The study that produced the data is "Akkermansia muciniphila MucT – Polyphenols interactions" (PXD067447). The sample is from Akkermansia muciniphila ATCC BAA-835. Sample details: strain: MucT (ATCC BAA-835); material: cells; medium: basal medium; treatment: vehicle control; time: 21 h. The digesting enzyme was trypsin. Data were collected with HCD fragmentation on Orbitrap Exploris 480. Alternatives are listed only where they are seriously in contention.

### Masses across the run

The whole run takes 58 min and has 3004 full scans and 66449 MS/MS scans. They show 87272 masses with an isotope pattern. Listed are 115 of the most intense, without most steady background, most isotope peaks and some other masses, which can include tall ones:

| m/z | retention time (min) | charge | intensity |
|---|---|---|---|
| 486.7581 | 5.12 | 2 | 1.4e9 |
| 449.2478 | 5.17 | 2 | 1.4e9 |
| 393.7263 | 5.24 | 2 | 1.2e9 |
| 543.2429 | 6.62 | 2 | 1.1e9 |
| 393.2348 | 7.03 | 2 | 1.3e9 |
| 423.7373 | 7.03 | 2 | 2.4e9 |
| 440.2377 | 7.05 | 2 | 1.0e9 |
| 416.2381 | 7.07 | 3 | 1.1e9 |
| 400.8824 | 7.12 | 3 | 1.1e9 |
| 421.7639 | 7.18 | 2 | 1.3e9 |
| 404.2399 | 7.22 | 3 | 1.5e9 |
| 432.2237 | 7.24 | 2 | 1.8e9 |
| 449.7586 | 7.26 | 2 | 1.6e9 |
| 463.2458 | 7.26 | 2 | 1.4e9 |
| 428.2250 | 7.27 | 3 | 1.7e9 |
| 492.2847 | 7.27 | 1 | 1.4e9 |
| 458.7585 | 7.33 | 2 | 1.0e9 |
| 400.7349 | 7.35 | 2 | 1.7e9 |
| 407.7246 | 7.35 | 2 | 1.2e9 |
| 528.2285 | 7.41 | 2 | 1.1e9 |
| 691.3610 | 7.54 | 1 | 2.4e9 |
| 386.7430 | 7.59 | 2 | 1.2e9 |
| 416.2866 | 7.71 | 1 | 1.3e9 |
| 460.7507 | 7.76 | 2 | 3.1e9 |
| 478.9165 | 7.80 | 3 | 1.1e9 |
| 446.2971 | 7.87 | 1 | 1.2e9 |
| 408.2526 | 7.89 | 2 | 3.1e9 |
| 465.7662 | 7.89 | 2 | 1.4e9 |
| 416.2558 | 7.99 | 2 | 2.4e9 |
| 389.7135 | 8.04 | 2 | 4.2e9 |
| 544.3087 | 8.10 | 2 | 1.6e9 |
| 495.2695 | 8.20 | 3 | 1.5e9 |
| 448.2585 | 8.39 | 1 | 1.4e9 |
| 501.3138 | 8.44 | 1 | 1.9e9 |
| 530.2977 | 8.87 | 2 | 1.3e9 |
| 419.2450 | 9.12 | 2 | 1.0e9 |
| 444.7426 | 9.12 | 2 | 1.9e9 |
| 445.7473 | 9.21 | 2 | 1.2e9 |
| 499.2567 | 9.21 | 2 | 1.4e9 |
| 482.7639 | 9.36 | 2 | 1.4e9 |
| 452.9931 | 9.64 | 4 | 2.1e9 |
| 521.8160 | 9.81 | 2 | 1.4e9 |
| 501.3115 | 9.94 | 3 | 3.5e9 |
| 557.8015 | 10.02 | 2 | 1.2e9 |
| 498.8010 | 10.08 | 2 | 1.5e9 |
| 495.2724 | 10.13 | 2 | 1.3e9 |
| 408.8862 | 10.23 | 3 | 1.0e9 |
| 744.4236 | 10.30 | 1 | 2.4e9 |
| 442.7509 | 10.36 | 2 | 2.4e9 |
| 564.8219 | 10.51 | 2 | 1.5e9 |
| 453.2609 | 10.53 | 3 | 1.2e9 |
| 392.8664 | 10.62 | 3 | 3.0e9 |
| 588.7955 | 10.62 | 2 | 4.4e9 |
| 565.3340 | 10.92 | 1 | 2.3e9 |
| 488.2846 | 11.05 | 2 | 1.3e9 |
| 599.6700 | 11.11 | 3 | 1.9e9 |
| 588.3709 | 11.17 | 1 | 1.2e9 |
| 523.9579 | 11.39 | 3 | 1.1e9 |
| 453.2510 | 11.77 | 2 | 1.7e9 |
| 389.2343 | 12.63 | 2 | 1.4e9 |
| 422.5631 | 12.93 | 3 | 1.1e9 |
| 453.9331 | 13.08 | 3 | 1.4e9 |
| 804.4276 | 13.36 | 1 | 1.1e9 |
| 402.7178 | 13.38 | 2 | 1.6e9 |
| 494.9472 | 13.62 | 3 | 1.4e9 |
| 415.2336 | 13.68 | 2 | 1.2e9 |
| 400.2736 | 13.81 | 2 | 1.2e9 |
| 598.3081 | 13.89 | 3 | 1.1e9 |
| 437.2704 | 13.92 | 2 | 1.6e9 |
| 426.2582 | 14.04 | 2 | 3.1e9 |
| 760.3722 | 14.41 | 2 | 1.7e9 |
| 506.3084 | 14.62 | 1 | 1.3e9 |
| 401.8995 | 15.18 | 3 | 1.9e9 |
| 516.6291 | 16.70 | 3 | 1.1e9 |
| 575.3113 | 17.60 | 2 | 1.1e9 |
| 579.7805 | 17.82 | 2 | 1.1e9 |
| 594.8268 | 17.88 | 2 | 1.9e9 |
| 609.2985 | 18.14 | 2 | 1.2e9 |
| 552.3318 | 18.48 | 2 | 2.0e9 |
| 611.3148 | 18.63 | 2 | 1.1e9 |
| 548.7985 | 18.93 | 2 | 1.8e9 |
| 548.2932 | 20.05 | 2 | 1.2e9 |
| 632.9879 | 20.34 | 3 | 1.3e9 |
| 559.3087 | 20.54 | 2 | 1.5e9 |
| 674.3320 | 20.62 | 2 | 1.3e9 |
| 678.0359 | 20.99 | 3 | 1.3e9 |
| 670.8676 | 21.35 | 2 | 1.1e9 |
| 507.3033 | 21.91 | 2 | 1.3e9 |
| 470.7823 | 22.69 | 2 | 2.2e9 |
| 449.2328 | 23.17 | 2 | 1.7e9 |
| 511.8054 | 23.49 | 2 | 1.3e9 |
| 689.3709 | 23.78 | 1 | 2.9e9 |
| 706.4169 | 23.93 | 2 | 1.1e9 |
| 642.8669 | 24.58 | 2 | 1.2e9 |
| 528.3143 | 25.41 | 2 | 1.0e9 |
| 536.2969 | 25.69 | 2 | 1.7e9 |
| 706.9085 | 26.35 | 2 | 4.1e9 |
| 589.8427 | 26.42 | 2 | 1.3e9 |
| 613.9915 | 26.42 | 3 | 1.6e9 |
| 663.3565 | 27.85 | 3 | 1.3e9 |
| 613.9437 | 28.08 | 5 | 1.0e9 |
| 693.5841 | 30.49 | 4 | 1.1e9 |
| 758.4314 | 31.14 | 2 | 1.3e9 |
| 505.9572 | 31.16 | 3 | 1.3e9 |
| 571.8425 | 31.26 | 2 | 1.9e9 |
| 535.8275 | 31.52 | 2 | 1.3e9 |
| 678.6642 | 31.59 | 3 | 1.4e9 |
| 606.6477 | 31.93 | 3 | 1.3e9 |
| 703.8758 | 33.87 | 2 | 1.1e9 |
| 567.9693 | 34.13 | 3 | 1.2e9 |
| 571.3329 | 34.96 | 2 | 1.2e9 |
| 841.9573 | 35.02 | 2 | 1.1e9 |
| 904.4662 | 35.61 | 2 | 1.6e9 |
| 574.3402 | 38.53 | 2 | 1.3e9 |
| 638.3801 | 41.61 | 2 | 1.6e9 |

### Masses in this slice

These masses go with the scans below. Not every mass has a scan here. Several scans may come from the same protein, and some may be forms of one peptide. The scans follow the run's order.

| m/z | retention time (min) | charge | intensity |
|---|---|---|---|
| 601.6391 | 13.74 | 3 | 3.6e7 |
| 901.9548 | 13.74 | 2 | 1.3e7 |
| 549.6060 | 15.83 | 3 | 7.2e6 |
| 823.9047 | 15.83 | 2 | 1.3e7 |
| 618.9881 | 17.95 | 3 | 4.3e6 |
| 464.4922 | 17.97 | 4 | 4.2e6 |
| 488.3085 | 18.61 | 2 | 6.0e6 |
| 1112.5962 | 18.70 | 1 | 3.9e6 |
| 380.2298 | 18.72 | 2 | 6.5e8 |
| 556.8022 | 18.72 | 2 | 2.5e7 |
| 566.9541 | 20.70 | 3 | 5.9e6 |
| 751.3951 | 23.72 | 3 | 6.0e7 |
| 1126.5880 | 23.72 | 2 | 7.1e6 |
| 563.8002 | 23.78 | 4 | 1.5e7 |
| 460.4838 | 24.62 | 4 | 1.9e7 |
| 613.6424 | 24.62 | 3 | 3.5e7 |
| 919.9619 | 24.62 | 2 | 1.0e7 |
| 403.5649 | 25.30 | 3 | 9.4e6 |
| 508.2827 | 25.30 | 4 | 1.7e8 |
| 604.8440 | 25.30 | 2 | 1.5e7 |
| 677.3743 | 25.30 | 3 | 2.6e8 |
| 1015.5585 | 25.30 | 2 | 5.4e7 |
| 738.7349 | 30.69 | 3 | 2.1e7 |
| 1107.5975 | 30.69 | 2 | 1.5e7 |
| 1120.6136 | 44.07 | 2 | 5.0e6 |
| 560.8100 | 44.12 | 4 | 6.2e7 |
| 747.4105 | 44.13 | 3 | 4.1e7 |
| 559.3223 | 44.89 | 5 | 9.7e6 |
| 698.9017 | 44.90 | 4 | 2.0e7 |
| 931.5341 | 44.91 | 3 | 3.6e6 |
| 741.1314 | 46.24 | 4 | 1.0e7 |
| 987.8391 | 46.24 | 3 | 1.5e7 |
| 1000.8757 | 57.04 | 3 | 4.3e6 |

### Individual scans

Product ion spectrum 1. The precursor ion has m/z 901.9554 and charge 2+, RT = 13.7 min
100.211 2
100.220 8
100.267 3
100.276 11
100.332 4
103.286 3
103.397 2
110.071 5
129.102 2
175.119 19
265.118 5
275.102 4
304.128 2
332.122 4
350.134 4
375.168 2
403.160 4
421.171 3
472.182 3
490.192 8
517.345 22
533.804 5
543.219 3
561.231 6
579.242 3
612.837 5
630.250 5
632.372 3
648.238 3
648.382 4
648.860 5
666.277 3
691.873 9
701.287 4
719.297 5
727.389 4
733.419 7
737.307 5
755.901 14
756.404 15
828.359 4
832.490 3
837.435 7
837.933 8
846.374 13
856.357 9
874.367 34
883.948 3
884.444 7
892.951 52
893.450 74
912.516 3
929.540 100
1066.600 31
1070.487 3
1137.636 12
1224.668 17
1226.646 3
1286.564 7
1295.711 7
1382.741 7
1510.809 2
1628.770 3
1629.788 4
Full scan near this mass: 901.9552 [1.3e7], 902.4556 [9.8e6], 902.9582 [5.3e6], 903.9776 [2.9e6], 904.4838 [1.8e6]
Fragment annotation: y8 929.540; precursor-H2O 2+ M+1 893.450; precursor-H2O 2+ 892.951; b9 874.367; y9 1066.600; y4 517.345; y1 175.119; y11 1224.668; y15 2+ M+1 756.404; y15 2+ 755.901; a9 846.374; y10 1137.636; b9-H2O 856.357; y13 2+ 691.873; b5-H2O 490.192; y16 2+ M+1 837.933; y13 1382.741; y6 733.419; y12 1295.711; y16 2+ 837.435; b13 1286.564; b6-H2O 561.231; y9 2+ 533.804; imm. H 110.071; y11 2+ 612.837; a2 265.118; b8-H2O 719.297; b8 737.307; y14 2+ 727.389; b2-H2O 275.102; b3-H2O 332.122; b3 350.134; b4-H2O 403.160; b6 579.242; y5 632.372; y7 832.490; b11 1070.487; y8-NH3 912.516; b4 421.171; b7 666.277
Plausible peptides: {"EYGASASAHPVTDTLKR": 0.99}

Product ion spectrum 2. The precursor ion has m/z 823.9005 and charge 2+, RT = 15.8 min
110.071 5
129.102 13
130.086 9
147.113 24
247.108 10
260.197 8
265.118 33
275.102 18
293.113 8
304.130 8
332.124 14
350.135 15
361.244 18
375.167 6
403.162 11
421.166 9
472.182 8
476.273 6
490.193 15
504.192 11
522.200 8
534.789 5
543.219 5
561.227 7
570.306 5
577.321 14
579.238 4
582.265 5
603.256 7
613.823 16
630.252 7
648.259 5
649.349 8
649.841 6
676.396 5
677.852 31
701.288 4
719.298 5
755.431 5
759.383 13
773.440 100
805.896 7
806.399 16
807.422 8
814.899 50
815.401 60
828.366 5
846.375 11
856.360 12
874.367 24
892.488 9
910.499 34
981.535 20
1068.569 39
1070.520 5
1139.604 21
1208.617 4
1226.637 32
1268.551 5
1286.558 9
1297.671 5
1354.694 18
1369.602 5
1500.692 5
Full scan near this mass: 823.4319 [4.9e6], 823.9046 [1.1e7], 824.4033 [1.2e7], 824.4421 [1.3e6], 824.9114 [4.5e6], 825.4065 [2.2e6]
Relative to scan 1, the neutral mass is about 156.11 Da lighter. Recurring here: that scan's b3, b6, b9 and b13. Shifted by that mass: scan 1's y4 to 361.244 (y3 here), y5 to 476.273 (y4 here), y6 to 577.321 (y5 here), y8 to 773.440 (y7 here), y9 to 910.499 (y8 here).
Fragment annotation: y7 773.440; precursor-H2O 2+ M+1 815.401; precursor-H2O 2+ 814.899; y10 1068.569; y8 910.499; a2 265.118; y12 1226.637; y14 2+ 677.852; b9 874.367; y1 147.113; y11 1139.604; y9 981.535; b2-H2O 275.102; y14 1354.694; y3 361.244; y12 2+ 613.823; b5-H2O 490.193; b3 350.135; b3-H2O 332.124; y5 577.321; y1-H2O 129.102; y15 2+ 759.383; b9-H2O 856.360; b4-H2O 403.162; a9 846.375; y8-H2O 892.488; y1-NH3 130.086; b13 1286.558; y2 260.197; b2 293.113; b6-H2O 561.227; y4 476.273; imm. H 110.071; y11 2+ 570.306; b8-H2O 719.298; b14-H2O 1369.602; b7-H2O 648.259; b15 1500.692; y13 1297.671; y7-H2O 755.431; b13-H2O 1268.551; y10 2+ 534.789; b6 579.238; y12-H2O 1208.617
Plausible peptides: {"EYGASASAHPVTDTLK": 0.90}

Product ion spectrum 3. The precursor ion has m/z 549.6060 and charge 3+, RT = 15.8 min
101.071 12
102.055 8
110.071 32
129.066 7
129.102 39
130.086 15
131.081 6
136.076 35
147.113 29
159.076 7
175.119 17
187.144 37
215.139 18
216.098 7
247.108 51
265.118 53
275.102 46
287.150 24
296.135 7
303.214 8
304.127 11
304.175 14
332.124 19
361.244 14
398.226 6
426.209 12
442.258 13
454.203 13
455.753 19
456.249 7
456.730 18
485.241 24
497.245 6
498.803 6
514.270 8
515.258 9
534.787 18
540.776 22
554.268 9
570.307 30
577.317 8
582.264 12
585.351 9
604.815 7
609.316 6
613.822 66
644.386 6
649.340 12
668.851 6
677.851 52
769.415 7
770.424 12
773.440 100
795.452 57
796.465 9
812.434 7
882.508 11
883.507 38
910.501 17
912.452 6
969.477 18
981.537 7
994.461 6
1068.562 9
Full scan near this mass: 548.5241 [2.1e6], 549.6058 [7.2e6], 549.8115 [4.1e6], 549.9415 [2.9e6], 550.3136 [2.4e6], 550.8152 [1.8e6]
The same neutral mass as scan 2, at another charge and at about the same time. The peaks in common include scan 2's y7, y8, y9, y10, y10 2+, y11 2+, y12 2+ and y14 2+.
Fragment annotation: y7 773.440; y12 2+ 613.822; a2 265.118; y14 2+ 677.851; b2-H2O 275.102; y1-H2O 129.102; internal TL-CO 187.144; imm. Y 136.076; imm. H 110.071; y11 2+ 570.307; y1 147.113; y8 2+ 455.753; b3-H2O 332.124; y10 2+ 534.787; internal TL 215.139; y8 910.501; y1-NH3 130.086; y3 361.244; internal GA-CO 101.071; y13 2+ 649.340; y10 1068.562; y5 577.317; a1 102.055; internal GA 129.066; y9 981.537; internal AS 159.076; y12-H2O 2+ 604.815; internal GAS 216.098; internal SAH 296.135; internal AS-CO 131.081; y14-H2O 2+ 668.851
Plausible peptides: {"EYGASASAHPVTDTLK": 0.99}

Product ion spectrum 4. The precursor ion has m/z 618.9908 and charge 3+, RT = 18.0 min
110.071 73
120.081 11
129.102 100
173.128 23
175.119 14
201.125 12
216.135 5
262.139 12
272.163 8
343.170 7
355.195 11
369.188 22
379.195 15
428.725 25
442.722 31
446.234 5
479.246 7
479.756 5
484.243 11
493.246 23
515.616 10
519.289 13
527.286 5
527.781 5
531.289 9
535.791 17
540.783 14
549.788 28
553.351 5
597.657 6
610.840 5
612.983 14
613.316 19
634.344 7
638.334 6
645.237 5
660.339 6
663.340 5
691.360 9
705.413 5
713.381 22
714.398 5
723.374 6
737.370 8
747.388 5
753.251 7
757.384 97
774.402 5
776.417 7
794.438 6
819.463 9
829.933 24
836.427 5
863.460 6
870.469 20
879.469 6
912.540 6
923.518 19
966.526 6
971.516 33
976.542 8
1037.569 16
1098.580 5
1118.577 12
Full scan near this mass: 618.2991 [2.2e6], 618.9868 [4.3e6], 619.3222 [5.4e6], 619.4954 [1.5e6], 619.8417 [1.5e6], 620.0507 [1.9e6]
Fragment annotation: y6 757.384; imm. H 110.071; y8 971.516; b7 2+ 442.722; b9 2+ 549.788; b8 2+ 493.246; b6 2+ 369.188; y7 870.469; precursor-NH3 3+ 613.316; y6 2+ 379.195; y1 175.119; b9-H2O 2+ 540.783; precursor-H2O 3+ 612.983; y9 1118.577; b8-H2O 2+ 484.243; imm. F 120.081; y4 531.289; b6 737.370; b3 343.170
Plausible peptides: {"RADKEHFTLPEQVER": 0.90}
Another precursor seems to contribute: TVAFKASSALKD [z=2] - b2 201.125; y2 262.139; b3 272.163; y7 691.360; y8 819.463; b9 863.460; y9 966.526; b10 976.542; y10 1037.569

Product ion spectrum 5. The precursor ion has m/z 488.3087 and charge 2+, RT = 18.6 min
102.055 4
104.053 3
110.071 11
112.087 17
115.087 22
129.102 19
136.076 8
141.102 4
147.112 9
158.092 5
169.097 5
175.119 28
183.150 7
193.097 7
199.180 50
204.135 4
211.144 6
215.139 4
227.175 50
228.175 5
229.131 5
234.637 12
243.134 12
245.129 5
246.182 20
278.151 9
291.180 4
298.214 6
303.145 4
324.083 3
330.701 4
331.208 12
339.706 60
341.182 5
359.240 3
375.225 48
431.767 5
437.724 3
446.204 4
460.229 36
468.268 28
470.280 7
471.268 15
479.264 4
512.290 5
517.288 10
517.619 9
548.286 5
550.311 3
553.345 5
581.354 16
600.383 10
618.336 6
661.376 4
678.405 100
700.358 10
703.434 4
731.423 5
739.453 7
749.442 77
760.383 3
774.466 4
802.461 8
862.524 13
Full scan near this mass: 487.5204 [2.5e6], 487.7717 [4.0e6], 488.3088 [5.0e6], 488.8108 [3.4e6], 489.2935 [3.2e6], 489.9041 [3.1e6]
Fragment annotation: y6 678.405; y7 749.442; y6 2+ 339.706; b2 227.175; a2 199.180; y7 2+ 375.225; y4 468.268; y1 175.119; imm. R-NH3 112.087; y5 581.354; y8 862.524; y4 2+ 234.637; y3 331.208; imm. H 110.071; internal PL-CO 183.150; internal PL 211.144; b3 298.214; y1-NH3 158.092; y8 2+ 431.767; internal AP 169.097; y5 2+ 291.180; internal AP-CO 141.102; y6-NH3 661.376
Plausible peptides: {"LLAPLHGVR": 0.99}

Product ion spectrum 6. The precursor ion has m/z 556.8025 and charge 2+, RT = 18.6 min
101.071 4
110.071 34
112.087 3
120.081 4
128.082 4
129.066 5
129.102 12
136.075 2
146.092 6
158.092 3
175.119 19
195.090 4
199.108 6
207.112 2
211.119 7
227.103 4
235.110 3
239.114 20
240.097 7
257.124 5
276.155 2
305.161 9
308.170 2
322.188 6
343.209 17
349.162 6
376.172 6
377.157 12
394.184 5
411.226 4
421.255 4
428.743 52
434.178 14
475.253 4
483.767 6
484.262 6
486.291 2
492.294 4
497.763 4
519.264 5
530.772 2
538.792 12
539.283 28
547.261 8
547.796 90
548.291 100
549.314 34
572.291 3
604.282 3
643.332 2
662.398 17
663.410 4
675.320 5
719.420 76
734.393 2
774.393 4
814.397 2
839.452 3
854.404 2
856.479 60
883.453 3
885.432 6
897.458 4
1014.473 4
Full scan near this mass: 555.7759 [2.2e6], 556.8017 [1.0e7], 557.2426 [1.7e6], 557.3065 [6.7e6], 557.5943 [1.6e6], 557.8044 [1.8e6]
Fragment annotation: precursor-NH3 2+ 548.291; precursor-H2O 2+ 547.796; y7 719.420; y8 856.479; y8 2+ 428.743; y5 549.314; imm. H 110.071; b2-H2O 239.114; y1 175.119; y6 662.398; b4-NH3 434.178; b3-NH3 377.157; y2-NH3 305.161; b5-NH3 547.261; b2-NH3 240.097; y9-NH3 2+ 484.262; y2 322.188; b3-H2O 376.172; b3 394.184; b2 257.124; internal GA 129.066; b7-NH3 675.320; a1 101.071; imm. F 120.081; b8-NH3 774.393; y4 492.294; y3 421.255; y1-NH3 158.092; b6-NH3 604.282; y8-NH3 839.452; imm. R-NH3 112.087; internal HGL 308.170
Plausible peptides: {"QQHGLGAVFR": 0.99}

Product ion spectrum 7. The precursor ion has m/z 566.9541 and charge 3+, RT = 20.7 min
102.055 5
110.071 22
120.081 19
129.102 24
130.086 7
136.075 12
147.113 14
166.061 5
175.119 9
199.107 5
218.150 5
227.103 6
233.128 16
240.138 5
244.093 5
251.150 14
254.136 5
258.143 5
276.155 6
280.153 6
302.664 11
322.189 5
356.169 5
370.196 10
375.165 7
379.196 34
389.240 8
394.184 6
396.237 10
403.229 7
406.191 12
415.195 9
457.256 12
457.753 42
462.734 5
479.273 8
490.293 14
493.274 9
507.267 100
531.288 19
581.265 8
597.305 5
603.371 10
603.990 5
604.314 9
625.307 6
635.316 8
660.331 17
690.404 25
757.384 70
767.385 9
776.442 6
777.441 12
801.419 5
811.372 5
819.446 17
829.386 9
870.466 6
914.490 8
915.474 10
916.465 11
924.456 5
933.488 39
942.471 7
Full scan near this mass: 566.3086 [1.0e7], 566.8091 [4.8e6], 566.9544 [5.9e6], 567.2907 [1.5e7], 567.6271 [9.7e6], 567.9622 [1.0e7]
Compared with scan 4, this peptide measures about 156.11 Da lighter. The peaks in common include scan 4's y1, y4, y6, y6 2+ and y7. Shifted by that mass, divided by the ion's charge: that scan's b6 to 581.265 (b5 here), b8 2+ to 415.195 (b7 2+ here).
Fragment annotation: y6 757.384; y6 2+ 379.196; imm. H 110.071; y4 531.288; imm. F 120.081; y5 660.331; b7-H2O 2+ 406.191; y1 175.119; b7 2+ 415.195; b7 829.386; b5 581.265; b8 942.471; y3 403.229; y7 870.466; imm. E 102.055; b8-H2O 2+ 462.734; b8-H2O 924.456; b7-H2O 811.372
Plausible peptides: {"ADKEHFTLPEQVER": 0.99}

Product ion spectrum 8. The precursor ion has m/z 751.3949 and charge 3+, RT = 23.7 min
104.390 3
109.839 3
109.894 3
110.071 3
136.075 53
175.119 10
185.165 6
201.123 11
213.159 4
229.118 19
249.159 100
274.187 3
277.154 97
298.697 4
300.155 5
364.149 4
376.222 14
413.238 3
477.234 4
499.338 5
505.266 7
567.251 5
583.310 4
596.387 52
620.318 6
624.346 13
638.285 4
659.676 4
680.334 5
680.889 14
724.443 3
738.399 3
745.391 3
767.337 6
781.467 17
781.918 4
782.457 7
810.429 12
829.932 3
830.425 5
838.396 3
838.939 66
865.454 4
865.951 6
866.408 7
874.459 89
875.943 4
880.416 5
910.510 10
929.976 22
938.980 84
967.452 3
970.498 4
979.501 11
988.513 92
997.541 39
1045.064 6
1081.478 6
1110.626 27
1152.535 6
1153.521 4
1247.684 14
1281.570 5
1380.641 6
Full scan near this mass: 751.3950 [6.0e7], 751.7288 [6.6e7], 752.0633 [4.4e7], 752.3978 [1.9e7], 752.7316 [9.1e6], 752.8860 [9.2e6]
Fragment annotation: a2 249.159; b2 277.154; y19 2+ 988.513; y17 2+ 874.459; y18 2+ 938.980; y16 2+ 838.939; imm. Y 136.075; y5 596.387; y9 997.541; y10 1110.626; y18-H2O 2+ 929.976; internal VE 229.118; y7 781.467; y12 2+ 680.889; b3 376.222; y11 1247.684; y11 2+ 624.346; y15 2+ 810.429; internal LS 201.123; y19-H2O 2+ 979.501; y8 910.510; y1 175.119; b4 505.266; y20 2+ 1045.064; y17-NH3 2+ 865.951; internal LV-CO 185.165; internal VEA 300.155; y4 499.338; y16-NH3 2+ 830.425; internal LV 213.159; y14 2+ 781.918; y5 2+ 298.697; y17-H2O 2+ 865.454; imm. H 110.071; y6 724.443; y16-H2O 2+ 829.932; internal LVEA 413.238; precursor-H2O 3+ 745.391; y13 2+ 738.399; y2 274.187
Plausible peptides: {"YLVEAGGSDLHLSEGQPPKVR": 0.99}

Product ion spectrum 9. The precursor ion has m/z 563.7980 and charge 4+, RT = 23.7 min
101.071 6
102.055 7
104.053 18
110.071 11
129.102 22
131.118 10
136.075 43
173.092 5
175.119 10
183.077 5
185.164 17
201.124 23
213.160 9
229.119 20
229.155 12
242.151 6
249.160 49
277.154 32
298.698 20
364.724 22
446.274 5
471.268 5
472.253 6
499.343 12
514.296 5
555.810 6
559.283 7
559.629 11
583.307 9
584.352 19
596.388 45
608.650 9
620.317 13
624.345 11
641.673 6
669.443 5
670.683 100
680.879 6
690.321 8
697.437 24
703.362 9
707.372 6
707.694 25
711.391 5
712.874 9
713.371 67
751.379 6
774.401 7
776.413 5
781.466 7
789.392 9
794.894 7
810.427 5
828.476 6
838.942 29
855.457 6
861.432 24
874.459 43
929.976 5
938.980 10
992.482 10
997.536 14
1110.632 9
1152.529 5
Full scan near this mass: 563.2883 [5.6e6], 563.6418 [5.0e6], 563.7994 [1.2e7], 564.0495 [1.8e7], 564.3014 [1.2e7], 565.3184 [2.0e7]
The same neutral mass as scan 8, at another charge and at about the same time. Shared peaks include that scan's y7, y9, y10, y11 2+, y15 2+, y16 2+, y17 2+ and y18 2+.
Fragment annotation: a2 249.160; y5 596.388; imm. Y 136.075; y17 2+ 874.459; b2 277.154; y16 2+ 838.942; y5 2+ 298.698; y9 997.536; imm. H 110.071; y11 2+ 624.345; y16 3+ 559.629; y1 175.119; y18 2+ 938.980; y10 1110.632; y17 3+ 583.307; y7 781.466; imm. E 102.055; y6 3+ 242.151; y10 2+ 555.810; imm. Q 101.071; y15 2+ 810.427; y18-H2O 2+ 929.976
Plausible peptides: {"YLVEAGGSDLHLSEGQPPKVR": 0.99}
Another precursor seems to contribute: VIVHGKKDLIGVMGVKPIHVMSPAER [z=5] - b2 213.160; y4 472.253; y5 559.283; y6 690.321; y7 789.392

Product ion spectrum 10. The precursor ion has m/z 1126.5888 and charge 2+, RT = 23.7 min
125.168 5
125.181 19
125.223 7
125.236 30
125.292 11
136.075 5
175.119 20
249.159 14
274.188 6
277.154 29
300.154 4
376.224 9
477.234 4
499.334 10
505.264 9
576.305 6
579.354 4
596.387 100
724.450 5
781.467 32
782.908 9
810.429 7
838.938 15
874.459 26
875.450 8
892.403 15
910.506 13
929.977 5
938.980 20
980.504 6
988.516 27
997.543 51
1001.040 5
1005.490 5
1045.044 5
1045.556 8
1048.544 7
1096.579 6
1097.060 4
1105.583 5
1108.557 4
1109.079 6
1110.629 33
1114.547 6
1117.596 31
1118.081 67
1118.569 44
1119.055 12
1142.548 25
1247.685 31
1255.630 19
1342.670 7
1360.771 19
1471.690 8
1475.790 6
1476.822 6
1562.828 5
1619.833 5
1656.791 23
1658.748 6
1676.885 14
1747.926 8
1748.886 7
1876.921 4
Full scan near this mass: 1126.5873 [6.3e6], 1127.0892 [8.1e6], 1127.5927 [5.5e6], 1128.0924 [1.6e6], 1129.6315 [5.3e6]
The same neutral mass as scan 9, in a different charge state and at about the same time. The peaks in common include that scan's y5, y7, y9, y10, y15 2+, y16 2+, y17 2+ and y18 2+.
Fragment annotation: y5 596.387; precursor-NH3 2+ 1118.081; y9 997.543; y10 1110.629; y7 781.467; y11 1247.685; precursor-H2O 2+ 1117.596; b2 277.154; y19 2+ 988.516; y17 2+ 874.459; b11 1142.548; b16 1656.791; y18 2+ 938.980; y1 175.119; b12 1255.630; y12 1360.771; b9 892.403; y16 2+ 838.938; y16 1676.885; a2 249.159; y8 910.506; y4 499.334; b3 376.224; b4 505.264; b14 1471.690; y17 1747.926; y15 2+ 810.429; b13 1342.670; a11 1114.547; y2 274.188; y13 1475.790; b5 576.305; y9-NH3 980.504; b10 1005.490; y6 724.450; imm. Y 136.075; y18-H2O 2+ 929.977; y15 1619.833; y14 1562.828; y20 2+ 1045.044; internal VEA 300.154; y5-NH3 579.354
Plausible peptides: {"YLVEAGGSDLHLSEGQPPKVR": 0.99}

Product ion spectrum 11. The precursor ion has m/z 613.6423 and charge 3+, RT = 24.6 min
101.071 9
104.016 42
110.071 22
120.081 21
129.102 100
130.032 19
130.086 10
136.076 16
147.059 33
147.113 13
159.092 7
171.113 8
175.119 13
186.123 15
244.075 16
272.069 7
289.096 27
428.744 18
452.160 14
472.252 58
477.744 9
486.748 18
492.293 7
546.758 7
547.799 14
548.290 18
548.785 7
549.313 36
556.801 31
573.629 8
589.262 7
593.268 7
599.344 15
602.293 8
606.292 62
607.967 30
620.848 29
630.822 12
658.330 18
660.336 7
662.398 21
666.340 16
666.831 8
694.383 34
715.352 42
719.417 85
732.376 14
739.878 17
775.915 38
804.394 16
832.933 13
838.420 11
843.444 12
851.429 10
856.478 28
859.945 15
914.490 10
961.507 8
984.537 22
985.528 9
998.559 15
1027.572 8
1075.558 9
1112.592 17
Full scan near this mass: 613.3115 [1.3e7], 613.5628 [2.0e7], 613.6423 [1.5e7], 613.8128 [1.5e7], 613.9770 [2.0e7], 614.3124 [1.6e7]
Against scan 6, the neutral mass is about 726.31 Da heavier. The peaks in common include scan 6's y1, y4, y5, y6, y7, y8 and y8 2+.
Fragment annotation: y7 719.417; y13 2+ 775.915; y5 549.313; y12 2+ 694.383; a1 147.059; y10 2+ 556.801; precursor-NH3 3+ 607.967; y11 2+ 620.848; y8 856.478; b2 289.096; y9 984.537; imm. H 110.071; imm. F 120.081; y6 662.398; y8 2+ 428.744; y10-NH3 2+ 548.290; y10 1112.592; imm. Y 136.076; b3 452.160; y1 175.119; y14 2+ 832.933; imm. Q 101.071; internal GL 171.113; b2-NH3 272.069; y4 492.293; b9 2+ 589.262
Plausible peptides: {"C(+71.04)NYFKQQHGLGAVFR": 0.90}

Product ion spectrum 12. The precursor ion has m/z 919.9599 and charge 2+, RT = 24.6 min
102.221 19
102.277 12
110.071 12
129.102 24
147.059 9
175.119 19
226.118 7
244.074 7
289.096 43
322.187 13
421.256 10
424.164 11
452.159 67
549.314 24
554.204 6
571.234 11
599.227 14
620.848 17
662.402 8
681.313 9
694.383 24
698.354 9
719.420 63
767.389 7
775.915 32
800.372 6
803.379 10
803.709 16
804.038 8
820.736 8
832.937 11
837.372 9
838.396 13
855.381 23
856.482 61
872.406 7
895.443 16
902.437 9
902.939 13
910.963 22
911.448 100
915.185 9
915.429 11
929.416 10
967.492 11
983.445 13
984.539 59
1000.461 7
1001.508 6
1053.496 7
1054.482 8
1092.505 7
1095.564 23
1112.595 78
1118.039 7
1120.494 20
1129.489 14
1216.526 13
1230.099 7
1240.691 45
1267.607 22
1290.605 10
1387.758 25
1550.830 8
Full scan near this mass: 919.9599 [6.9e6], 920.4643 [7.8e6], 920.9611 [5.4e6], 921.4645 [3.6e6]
The same neutral mass as scan 11, at another charge and at about the same time. Recurring here: that scan's y7, y8, y9, y10, y11 2+, y12 2+, y13 2+ and y14 2+.
Fragment annotation: precursor-NH3 2+ 911.448; y10 1112.595; b3 452.159; y7 719.420; y8 856.482; y9 984.539; y11 1240.691; b2 289.096; y13 2+ 775.915; y12 1387.758; y12 2+ 694.383; y5 549.314; b6 855.381; y10-NH3 1095.564; precursor-H2O 2+ 910.963; b8 1120.494; y1 175.119; y11 2+ 620.848; b4 599.227; b7 983.445; y2 322.187; imm. H 110.071; y14 2+ 832.937; a4 571.234; a3 424.164; y3 421.256; b10 1290.605; a1 147.059; b6-H2O 837.372; y6 662.402; y13 1550.830; a8 1092.505
Plausible peptides: {"C(+71.04)NYFKQQHGLGAVFR": 0.90}

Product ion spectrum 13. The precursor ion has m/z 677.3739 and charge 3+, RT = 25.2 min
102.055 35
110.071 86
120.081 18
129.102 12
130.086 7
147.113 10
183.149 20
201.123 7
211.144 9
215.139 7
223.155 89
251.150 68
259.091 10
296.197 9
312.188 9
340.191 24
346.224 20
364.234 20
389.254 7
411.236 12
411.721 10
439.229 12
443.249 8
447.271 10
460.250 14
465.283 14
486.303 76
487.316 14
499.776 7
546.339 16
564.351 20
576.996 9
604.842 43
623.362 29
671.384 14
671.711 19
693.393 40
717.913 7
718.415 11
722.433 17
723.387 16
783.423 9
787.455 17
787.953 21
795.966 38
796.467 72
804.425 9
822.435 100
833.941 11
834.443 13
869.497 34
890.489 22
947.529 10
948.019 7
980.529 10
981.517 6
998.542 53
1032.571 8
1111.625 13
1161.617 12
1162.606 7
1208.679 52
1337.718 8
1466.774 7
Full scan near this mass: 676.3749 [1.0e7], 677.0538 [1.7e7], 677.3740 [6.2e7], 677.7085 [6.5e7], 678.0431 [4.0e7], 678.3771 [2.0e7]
Fragment annotation: b7 822.435; a2 223.155; imm. H 110.071; y4 486.303; b2 251.150; y8 998.542; y10 1208.679; y10 2+ 604.842; b6 693.393; imm. E 102.055; y7 869.497; y5 623.362; y15 2+ 890.489; b3 364.234; b5 564.351; internal PI-CO 183.149; b3-H2O 346.224; imm. F 120.081; y6 722.433; b5-H2O 546.339; internal PIEFVH 723.387; b8 2+ 460.250; b4 465.283; y9 1111.625; y14 2+ M+1 834.443; y1-H2O 129.102; b10 1161.617; y14 2+ 833.941; y8-H2O 980.529; b7 2+ 411.721; internal EE 259.091; y1 147.113; b4-H2O 447.271; b7-H2O 804.425; y13 2+ 783.423; internal PI 211.144; y5 2+ 312.188; b9 1032.571; y11 1337.718; internal ITVE 443.249; internal TV 201.123; y1-NH3 130.086; y12 1466.774; internal IT 215.139; y3 389.254; y8 2+ 499.776; y8-NH3 981.517
Plausible peptides: {"HIITVEEPIEFVHPNKK": 0.99}

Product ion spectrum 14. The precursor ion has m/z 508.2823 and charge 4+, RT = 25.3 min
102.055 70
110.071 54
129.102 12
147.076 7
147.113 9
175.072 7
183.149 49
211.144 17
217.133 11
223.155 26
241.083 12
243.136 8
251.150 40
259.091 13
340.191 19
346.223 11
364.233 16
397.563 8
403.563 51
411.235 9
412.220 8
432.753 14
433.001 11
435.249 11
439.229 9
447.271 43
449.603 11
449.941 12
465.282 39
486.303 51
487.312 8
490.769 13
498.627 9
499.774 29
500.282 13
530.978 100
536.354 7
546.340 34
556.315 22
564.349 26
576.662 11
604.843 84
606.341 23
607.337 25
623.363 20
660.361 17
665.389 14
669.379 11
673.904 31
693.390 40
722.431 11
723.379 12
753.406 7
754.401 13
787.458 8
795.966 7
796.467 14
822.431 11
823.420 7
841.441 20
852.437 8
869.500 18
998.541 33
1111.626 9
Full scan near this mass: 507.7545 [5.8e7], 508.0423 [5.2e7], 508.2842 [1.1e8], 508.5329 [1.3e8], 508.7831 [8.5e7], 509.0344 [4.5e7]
The same neutral mass as scan 13, at another charge and at about the same time. The peaks in common include scan 13's y4, y5, y6, y7, y8, y8 2+, y9 and y10 2+.
Fragment annotation: y10 2+ 604.843; imm. E 102.055; imm. H 110.071; y10 3+ 403.563; y4 486.303; internal PI-CO 183.149; b4-H2O 447.271; b2 251.150; b6 693.390; b4 465.282; b5-H2O 546.340; y8 998.541; y8 2+ 499.774; b5 564.349; a2 223.155; y5-NH3 606.341; y9 2+ 556.315; y5 623.363; y7 869.500; internal PI 211.144; y11-H2O 2+ 660.361; b3 364.233; y8-H2O 2+ 490.769; internal EE 259.091; internal PIEFVH 723.379; y1-H2O 129.102; internal EE-H2O 241.083; y7 2+ 435.249; b3-H2O 346.223; b7 822.431; y6 722.431; y9 1111.626; y1 147.113; a5 536.354
Plausible peptides: {"HIITVEEPIEFVHPNKK": 0.99}

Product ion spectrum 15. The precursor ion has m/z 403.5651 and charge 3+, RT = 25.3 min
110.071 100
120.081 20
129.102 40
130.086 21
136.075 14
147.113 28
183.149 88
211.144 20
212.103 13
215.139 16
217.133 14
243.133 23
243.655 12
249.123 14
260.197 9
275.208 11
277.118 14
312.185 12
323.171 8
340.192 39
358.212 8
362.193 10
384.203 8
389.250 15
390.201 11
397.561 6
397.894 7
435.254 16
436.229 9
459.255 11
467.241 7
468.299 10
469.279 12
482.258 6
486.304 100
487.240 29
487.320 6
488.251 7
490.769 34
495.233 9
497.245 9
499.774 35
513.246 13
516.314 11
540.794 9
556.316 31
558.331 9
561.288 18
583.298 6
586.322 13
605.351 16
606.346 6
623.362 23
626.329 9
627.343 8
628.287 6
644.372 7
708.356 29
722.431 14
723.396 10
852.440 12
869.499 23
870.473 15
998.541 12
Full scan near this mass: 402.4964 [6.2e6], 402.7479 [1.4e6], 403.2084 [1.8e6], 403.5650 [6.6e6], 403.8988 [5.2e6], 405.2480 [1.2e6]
Against scan 13, the neutral mass is about 821.43 Da lighter. The two peak together, so the shorter may have broken off the longer in the ion source. Shared peaks include scan 13's y3, y4, y5, y5 2+, y6, y7, y8 and y8 2+. Shifted by that mass: that scan's b9 to 211.144 (b2 here).
Fragment annotation: imm. H 110.071; y4 486.304; a2 183.149; y1-H2O 129.102; y8 2+ 499.774; y8-H2O 2+ 490.769; y9 2+ 556.316; y1 147.113; internal IE 243.133; y7 869.499; y5 623.362; y1-NH3 130.086; b2 211.144; imm. F 120.081; y7 2+ 435.254; internal IE-CO 215.139; y3 389.250; internal EF 277.118; y6 722.431; internal EF-CO 249.123; internal PN 212.103; internal EFVH 513.246; b5 586.322; y4-NH3 469.279; y5 2+ 312.185; y4 2+ 243.655; y8 998.541; y2 275.208; internal IEF 390.201; b6 2+ 362.193; a5 558.331; internal FVH 384.203; precursor-H2O 3+ M+1 397.894; precursor-H2O 3+ 397.561
Plausible peptides: {"PIEFVHPNKK": 0.99}

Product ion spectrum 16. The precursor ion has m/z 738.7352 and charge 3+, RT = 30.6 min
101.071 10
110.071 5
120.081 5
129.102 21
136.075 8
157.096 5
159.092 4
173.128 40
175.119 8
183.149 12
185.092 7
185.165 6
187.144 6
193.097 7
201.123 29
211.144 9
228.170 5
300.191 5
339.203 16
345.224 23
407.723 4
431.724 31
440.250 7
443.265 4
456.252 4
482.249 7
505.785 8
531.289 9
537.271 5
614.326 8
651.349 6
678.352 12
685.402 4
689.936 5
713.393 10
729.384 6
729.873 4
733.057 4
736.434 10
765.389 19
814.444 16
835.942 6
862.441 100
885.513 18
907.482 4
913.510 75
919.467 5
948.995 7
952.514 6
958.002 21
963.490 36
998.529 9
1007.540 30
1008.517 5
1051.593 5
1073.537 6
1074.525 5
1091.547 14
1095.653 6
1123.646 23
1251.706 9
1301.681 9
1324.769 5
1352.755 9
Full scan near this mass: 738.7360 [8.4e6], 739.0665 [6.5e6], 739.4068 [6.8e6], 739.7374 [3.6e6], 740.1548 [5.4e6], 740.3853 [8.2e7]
Fragment annotation: y8 862.441; b8 913.510; a2 173.128; y9 963.490; y8 2+ 431.724; y18 2+ 1007.540; b2 201.123; y3 345.224; b10 1123.646; y17 2+ 958.002; y7 765.389; a8 885.513; internal PLQ 339.203; b7 814.444; y10 1091.547; y6 678.352; internal PL-CO 183.149; imm. Q 101.071; internal PL 211.144; b12 1352.755; b11 1251.706; y18-H2O 2+ 998.529; y5 531.289; y12 1301.681; y1 175.119; b9 2+ 505.785; y9 2+ 482.249; internal PS 185.092; internal PLQT 440.250; y17-H2O 2+ 948.995; y12 2+ 651.349; y10-H2O 1073.537; a10 1095.653; y10-NH3 1074.525; y10-H2O 2+ 537.271; imm. F 120.081; internal PS-CO 157.096; b3 300.191; y16 2+ 907.482; b6 685.402; precursor-NH3 3+ 733.057; b7 2+ 407.723
Plausible peptides: {"SIVTQREVPLQTPSFADGLR": 0.99}

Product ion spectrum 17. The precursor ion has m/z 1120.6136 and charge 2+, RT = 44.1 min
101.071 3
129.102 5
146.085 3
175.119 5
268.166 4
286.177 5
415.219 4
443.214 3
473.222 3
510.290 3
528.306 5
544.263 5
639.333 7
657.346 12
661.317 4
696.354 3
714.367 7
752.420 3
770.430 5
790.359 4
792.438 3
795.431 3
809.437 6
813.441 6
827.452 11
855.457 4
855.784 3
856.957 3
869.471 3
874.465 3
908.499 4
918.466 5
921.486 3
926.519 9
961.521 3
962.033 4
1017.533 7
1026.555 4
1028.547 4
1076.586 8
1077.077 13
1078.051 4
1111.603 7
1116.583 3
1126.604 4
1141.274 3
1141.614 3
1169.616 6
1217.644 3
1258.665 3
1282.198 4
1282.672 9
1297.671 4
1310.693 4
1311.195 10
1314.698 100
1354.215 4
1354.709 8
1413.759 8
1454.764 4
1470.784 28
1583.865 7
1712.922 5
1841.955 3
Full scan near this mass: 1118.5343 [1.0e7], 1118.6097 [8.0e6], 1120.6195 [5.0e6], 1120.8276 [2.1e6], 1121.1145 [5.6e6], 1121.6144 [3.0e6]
Fragment annotation: y11 1314.698; y13 1470.784; b6 657.346; b8 827.452; b9 926.519; y12 1413.759; y14 1583.865; precursor-H2O 2+ 1111.603; y8 1017.533; b6-H2O 639.333; b8-H2O 809.437; b3 286.177; y1 175.119; b5 528.306; y7 918.466; b7 770.430; y15 1712.922; b3-H2O 268.166; b16-NH3 2+ 855.457; b9-H2O 908.499; y5 661.317; y18 2+ 1028.547; y11-NH3 1297.671; internal ATLE 415.219; y6 790.359; y10 1217.644; b7-H2O 752.420; internal TLEE 473.222; y9 1116.583; y3 443.214; y15 2+ 856.957; b5-H2O 510.290; y16 2+ 921.486; y14 2+ 792.438; y16 1841.955
Plausible peptides: {"IATLEELGVPTVVKEFAHMR": 0.99}

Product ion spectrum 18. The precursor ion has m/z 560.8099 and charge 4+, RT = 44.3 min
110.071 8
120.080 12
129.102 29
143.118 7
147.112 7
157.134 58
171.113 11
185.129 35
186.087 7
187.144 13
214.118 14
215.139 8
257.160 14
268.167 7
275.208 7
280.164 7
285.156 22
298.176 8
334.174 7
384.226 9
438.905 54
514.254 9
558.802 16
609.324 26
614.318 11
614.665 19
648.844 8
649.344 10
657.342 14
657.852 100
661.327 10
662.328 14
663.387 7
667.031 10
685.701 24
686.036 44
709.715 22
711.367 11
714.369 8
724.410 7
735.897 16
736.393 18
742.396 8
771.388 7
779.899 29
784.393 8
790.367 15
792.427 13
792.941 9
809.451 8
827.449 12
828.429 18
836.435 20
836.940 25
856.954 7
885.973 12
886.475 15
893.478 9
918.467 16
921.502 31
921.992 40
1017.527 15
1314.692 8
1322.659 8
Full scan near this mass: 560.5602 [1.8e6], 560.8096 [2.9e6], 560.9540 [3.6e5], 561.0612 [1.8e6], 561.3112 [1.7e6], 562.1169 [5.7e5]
Same neutral mass as scan 17, at another charge and at about the same time. The peaks in common include scan 17's b8, y5, y6, y7, y8, y11, y14 2+ and y15 2+.
Fragment annotation: y11 2+ 657.852; a2 157.134; y11 3+ 438.905; y18 3+ 686.036; b2 185.129; y10 2+ 609.324; y19 3+ 709.715; y16 3+ 614.665; y13 2+ M+1 736.393; y13 2+ 735.897; y9 2+ 558.802; y7 918.467; y6 790.367; y8 1017.527; b6 657.342; internal TL-CO 187.144; y14 2+ 792.427; b8 827.449; imm. F 120.080; internal LG 171.113; y11-NH3 2+ 649.344; y5 661.327; y4 514.254; b8-H2O 809.451; imm. H 110.071; y11 1314.692; y11-H2O 2+ 648.844; internal TL 215.139; internal VPT 298.176; internal VPT-H2O 280.164; b3-H2O 268.167; internal LG-CO 143.118; y15 2+ 856.954
Plausible peptides: {"IATLEELGVPTVVKEFAHMR": 0.99}

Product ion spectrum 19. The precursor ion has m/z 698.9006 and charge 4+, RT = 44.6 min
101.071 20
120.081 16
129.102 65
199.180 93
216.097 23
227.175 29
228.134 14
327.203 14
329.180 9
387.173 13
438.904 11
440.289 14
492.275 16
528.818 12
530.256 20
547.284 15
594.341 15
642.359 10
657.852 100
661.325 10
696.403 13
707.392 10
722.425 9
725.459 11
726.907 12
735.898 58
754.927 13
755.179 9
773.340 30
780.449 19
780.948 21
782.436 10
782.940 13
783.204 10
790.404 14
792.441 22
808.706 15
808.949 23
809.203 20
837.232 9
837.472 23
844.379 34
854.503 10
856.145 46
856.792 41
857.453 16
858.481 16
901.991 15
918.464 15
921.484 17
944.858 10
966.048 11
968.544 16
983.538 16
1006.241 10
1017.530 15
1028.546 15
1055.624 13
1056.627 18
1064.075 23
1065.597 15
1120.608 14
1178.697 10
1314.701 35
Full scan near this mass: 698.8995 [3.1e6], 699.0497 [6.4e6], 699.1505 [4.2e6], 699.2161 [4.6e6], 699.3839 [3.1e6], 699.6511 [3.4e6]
Against scan 17, the neutral mass is about 552.36 Da heavier. Recurring here: scan 17's y5, y7, y8, y11, y14 2+, y16 2+ and y18 2+.
Fragment annotation: y11 2+ 657.852; a2 199.180; y13 2+ 735.898; y23 3+ 856.145; y11 1314.701; y6-NH3 773.340; b2 227.175; y19 2+ 1064.075; y14 2+ 792.441; y16 2+ 921.484; imm. F 120.081; y18 2+ 1028.546; y8 1017.530; y7 918.464; internal IPTK 440.289; y20 2+ 1120.608; internal PTK 327.203; y6-NH3 2+ 387.173; y11 3+ 438.904; y12 2+ 707.392; y5 661.325; y23 4+ 642.359
Plausible peptides: {"LIPTKIATLEELGVPTVVKEFAHMR": 0.99}

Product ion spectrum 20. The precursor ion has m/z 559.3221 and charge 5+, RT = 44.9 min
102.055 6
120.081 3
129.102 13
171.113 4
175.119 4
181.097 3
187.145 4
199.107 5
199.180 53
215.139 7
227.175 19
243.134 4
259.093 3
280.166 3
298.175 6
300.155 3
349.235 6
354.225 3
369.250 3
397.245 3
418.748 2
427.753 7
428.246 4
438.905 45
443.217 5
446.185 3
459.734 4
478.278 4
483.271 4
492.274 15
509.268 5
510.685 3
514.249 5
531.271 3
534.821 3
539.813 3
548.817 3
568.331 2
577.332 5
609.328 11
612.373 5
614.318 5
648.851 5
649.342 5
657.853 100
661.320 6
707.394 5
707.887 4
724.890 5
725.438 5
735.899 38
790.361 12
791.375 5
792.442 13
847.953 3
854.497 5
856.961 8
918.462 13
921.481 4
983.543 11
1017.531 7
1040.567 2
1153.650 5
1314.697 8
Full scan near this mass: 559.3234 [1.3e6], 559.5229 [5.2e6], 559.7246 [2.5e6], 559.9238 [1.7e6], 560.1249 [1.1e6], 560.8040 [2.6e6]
Same neutral mass as scan 19, at another charge and at about the same time. Recurring here: scan 19's y8, y11, y11 2+, y11 3+, y12 2+, y13 2+, y14 2+ and y16 2+.
Fragment annotation: y11 2+ 657.853; a2 199.180; y11 3+ 438.905; y13 2+ 735.899; b2 227.175; y14 2+ 792.442; y7 918.462; y6 790.361; y10 2+ 609.328; y15 2+ 856.961; y11 1314.697; y8 1017.531; internal TL 215.139; y5 661.320; internal VPT 298.175; imm. E 102.055; y11-H2O 2+ 648.851; internal PT 199.107; y3 443.217; y4 514.249; y11-NH3 2+ 649.342; y8 2+ 509.268; internal PTKIAT 612.373; y12 2+ 707.394; internal LE 243.134; y7 2+ 459.734; internal TL-CO 187.145; y1 175.119; y16 2+ 921.481; internal LG 171.113; y15-H2O 2+ 847.953; internal EE 259.093; internal VPTV 397.245; internal VPT-H2O 280.166; internal PT-H2O 181.097; b7 2+ 369.250; imm. F 120.081; internal ELG 300.155
Plausible peptides: {"LIPTKIATLEELGVPTVVKEFAHMR": 0.99}

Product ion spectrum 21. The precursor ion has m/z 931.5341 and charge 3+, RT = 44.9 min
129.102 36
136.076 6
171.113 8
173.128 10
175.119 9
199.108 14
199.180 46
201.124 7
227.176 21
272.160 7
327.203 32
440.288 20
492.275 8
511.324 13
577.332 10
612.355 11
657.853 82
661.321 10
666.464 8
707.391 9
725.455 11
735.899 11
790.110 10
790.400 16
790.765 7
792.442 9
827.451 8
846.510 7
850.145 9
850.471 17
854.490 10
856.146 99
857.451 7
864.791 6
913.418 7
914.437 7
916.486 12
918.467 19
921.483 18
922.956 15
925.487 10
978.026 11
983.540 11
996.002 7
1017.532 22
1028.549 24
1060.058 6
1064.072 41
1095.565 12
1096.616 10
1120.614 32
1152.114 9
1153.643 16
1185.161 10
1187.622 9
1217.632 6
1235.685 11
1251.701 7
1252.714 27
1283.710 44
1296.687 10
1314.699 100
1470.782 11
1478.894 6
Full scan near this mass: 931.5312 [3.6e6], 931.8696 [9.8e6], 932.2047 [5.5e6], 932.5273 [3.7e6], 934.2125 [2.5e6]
Same neutral mass as scan 20, at another charge and at about the same time. Shared peaks include that scan's y7, y8, y11, y11 2+, y12 2+, y13 2+, y14 2+ and y16 2+.
Fragment annotation: y11 1314.699; y23 3+ 856.146; y11 2+ 657.853; a2 199.180; y23 2+ 1283.710; y19 2+ 1064.072; internal PTK 327.203; y20 2+ 1120.614; y18 2+ 1028.549; y8 1017.532; b2 227.176; internal IPTK 440.288; y7 918.467; y16 2+ 921.483; internal PT 199.108; internal PTKIA 511.324; y13 2+ 735.899; y17 2+ 978.026; y13 1470.782; internal TV-CO 173.128; y11-H2O 1296.687; y5 661.321; y14 2+ 792.442; y1 175.119; y12 2+ 707.391; internal LG 171.113; internal TV 201.124; b14 1478.894
Plausible peptides: {"LIPTKIATLEELGVPTVVKEFAHMR": 0.99}

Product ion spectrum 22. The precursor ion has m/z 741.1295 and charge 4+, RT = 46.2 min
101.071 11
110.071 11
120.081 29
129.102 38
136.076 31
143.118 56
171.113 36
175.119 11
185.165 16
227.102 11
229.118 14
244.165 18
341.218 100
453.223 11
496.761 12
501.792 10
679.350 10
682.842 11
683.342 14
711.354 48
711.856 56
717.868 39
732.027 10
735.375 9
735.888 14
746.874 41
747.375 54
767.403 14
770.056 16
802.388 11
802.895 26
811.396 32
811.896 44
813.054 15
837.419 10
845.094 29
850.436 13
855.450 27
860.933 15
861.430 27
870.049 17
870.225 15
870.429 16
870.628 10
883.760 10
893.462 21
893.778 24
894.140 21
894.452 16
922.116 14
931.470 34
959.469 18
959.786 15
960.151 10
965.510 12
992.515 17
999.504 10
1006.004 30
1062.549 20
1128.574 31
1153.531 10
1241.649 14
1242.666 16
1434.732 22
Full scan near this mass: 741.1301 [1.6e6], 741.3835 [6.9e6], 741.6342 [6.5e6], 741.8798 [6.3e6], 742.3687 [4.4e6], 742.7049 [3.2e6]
Fragment annotation: y3 341.218; a2 143.118; y14 2+ M+1 711.856; y15 2+ M+1 747.375; y14 2+ 711.354; y16 2+ M+1 811.896; y15 2+ 746.874; y1-H2O 129.102; b2 171.113; y16 2+ 811.396; b9 1128.574; imm. Y 136.076; imm. F 120.081; y8 855.450; y17 2+ M+1 861.430; y2 244.165; y9 992.515; y17 2+ 860.933; y13 2+ M+1 683.342; b10 1241.649; internal ID 229.118; b8 965.510; y9 2+ 496.761; y13 2+ 682.842; y16-H2O 2+ 802.388; imm. Q 101.071; imm. H 110.071; b7 837.419
Plausible peptides: {"AVIDQYFKYLVEAGGSDLHLSEGQPPK": 0.99}

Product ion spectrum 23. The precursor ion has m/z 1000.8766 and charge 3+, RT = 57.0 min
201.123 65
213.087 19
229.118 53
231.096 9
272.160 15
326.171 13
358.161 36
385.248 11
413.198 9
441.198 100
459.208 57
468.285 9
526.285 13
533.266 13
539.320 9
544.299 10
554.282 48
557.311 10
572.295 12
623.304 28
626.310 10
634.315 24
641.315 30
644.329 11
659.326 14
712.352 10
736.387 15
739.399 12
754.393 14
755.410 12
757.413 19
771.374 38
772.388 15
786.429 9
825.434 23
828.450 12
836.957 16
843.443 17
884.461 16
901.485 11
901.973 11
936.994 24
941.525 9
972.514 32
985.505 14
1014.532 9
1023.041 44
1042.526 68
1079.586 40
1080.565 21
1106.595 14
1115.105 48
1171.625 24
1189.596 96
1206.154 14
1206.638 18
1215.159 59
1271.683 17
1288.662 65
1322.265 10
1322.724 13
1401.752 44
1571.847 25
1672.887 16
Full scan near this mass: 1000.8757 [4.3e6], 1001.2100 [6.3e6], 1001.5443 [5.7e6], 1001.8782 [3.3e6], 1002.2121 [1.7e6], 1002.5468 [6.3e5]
Fragment annotation: b4-H2O 441.198; y11 1189.596; y10 1042.526; a2 201.123; y12 1288.662; y24 2+ 1215.159; b4 459.208; b2 229.118; b5-H2O 554.282; y22 2+ 1115.105; y13 1401.752; y20 2+ 1023.041; y21 2+ 1079.586; y7 771.374; b3 358.161; y19 2+ 972.514; b6-H2O 641.315; y15 1571.847; y18 2+ 936.994; y23 2+ 1171.625; y6 634.315; b8-H2O 825.434; internal ET-H2O 213.087; y24-NH3 2+ 1206.638; y25 2+ 1271.683; b8 843.443; y16 2+ 836.957; y8 884.461; y16 1672.887; internal SLA 272.160; y22-NH3 2+ 1106.595; y24-H2O 2+ 1206.154; b6 659.326; b7-H2O 754.393; y9 985.505; y5 533.266; y16-NH3 2+ 828.450; b5 572.295; y17 2+ 901.485; a5 544.299; y20-NH3 2+ 1014.532; y15 2+ 786.429; internal ET 231.096
Plausible peptides: {"DLETISLALTAAETGLLVFGTLHTNNASK": 0.90}

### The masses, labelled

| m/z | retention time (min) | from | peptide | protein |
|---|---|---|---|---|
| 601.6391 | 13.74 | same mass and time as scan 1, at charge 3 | EYGASASAHPVTDTLKR | 2-C-methyl-D-erythritol 4-phosphate cytidylyltransferase (B2ULC4) |
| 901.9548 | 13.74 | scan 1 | EYGASASAHPVTDTLKR | 2-C-methyl-D-erythritol 4-phosphate cytidylyltransferase (B2ULC4) |
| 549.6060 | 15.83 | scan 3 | EYGASASAHPVTDTLK | 2-C-methyl-D-erythritol 4-phosphate cytidylyltransferase (B2ULC4) |
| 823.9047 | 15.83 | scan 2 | EYGASASAHPVTDTLK | 2-C-methyl-D-erythritol 4-phosphate cytidylyltransferase (B2ULC4) |
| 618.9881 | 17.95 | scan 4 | RADKEHFTLPEQVER | 2-C-methyl-D-erythritol 4-phosphate cytidylyltransferase (B2ULC4) |
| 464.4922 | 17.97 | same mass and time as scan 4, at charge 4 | RADKEHFTLPEQVER | 2-C-methyl-D-erythritol 4-phosphate cytidylyltransferase (B2ULC4) |
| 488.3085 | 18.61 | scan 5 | LLAPLHGVR | 2-C-methyl-D-erythritol 4-phosphate cytidylyltransferase (B2ULC4) |
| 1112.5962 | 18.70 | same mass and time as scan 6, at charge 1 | QQHGLGAVFR | Twitching motility protein (B2ULW6) |
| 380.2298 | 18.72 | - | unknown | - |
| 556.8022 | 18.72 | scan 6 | QQHGLGAVFR | Twitching motility protein (B2ULW6) |
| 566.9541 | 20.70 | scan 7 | ADKEHFTLPEQVER | 2-C-methyl-D-erythritol 4-phosphate cytidylyltransferase (B2ULC4) |
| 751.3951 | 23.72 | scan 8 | YLVEAGGSDLHLSEGQPPKVR | Twitching motility protein (B2ULW6) |
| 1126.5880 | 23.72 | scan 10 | YLVEAGGSDLHLSEGQPPKVR | Twitching motility protein (B2ULW6) |
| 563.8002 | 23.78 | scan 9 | YLVEAGGSDLHLSEGQPPKVR | Twitching motility protein (B2ULW6) |
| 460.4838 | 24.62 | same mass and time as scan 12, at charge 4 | C(+71.04)NYFKQQHGLGAVFR | Twitching motility protein (B2ULW6) |
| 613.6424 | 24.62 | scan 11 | C(+71.04)NYFKQQHGLGAVFR | Twitching motility protein (B2ULW6) |
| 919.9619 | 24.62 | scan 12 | C(+71.04)NYFKQQHGLGAVFR | Twitching motility protein (B2ULW6) |
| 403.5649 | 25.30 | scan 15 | PIEFVHPNKK | Twitching motility protein (B2ULW6) |
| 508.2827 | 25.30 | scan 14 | HIITVEEPIEFVHPNKK | Twitching motility protein (B2ULW6) |
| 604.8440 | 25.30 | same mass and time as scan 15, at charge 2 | PIEFVHPNKK | Twitching motility protein (B2ULW6) |
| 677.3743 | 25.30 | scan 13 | HIITVEEPIEFVHPNKK | Twitching motility protein (B2ULW6) |
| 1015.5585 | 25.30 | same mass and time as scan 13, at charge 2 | HIITVEEPIEFVHPNKK | Twitching motility protein (B2ULW6) |
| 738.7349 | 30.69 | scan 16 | SIVTQREVPLQTPSFADGLR | Twitching motility protein (B2ULW6) |
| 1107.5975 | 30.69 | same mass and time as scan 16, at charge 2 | SIVTQREVPLQTPSFADGLR | Twitching motility protein (B2ULW6) |
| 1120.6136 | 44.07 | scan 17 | IATLEELGVPTVVKEFAHMR | Twitching motility protein (B2ULW6) |
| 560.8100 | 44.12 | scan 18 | IATLEELGVPTVVKEFAHMR | Twitching motility protein (B2ULW6) |
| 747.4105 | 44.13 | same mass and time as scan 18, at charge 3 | IATLEELGVPTVVKEFAHMR | Twitching motility protein (B2ULW6) |
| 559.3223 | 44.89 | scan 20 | LIPTKIATLEELGVPTVVKEFAHMR | Twitching motility protein (B2ULW6) |
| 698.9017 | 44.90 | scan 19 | LIPTKIATLEELGVPTVVKEFAHMR | Twitching motility protein (B2ULW6) |
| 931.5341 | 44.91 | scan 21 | LIPTKIATLEELGVPTVVKEFAHMR | Twitching motility protein (B2ULW6) |
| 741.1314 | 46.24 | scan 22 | AVIDQYFKYLVEAGGSDLHLSEGQPPK | Twitching motility protein (B2ULW6) |
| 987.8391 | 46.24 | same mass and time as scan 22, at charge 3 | AVIDQYFKYLVEAGGSDLHLSEGQPPK | Twitching motility protein (B2ULW6) |
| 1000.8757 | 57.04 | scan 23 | DLETISLALTAAETGLLVFGTLHTNNASK | Twitching motility protein (B2ULW6) |

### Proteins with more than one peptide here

- Scans 1, 2, 3, 4, 5 and 7: 5 peptides of 2-C-methyl-D-erythritol 4-phosphate cytidylyltransferase (Amuc_0068, B2ULC4). These scans cover residues 22-30 and 122-152 of its 231 residues.
- Scans 6, 8, 9, 10, 11, 12, 13, 14, 15, 16, 17, 18, 19, 20, 21, 22 and 23: 10 peptides of Twitching motility protein (Amuc_0166, B2ULW6). These scans cover residues 2-30, 84-123, 155-191 and 208-236 of its 364 residues.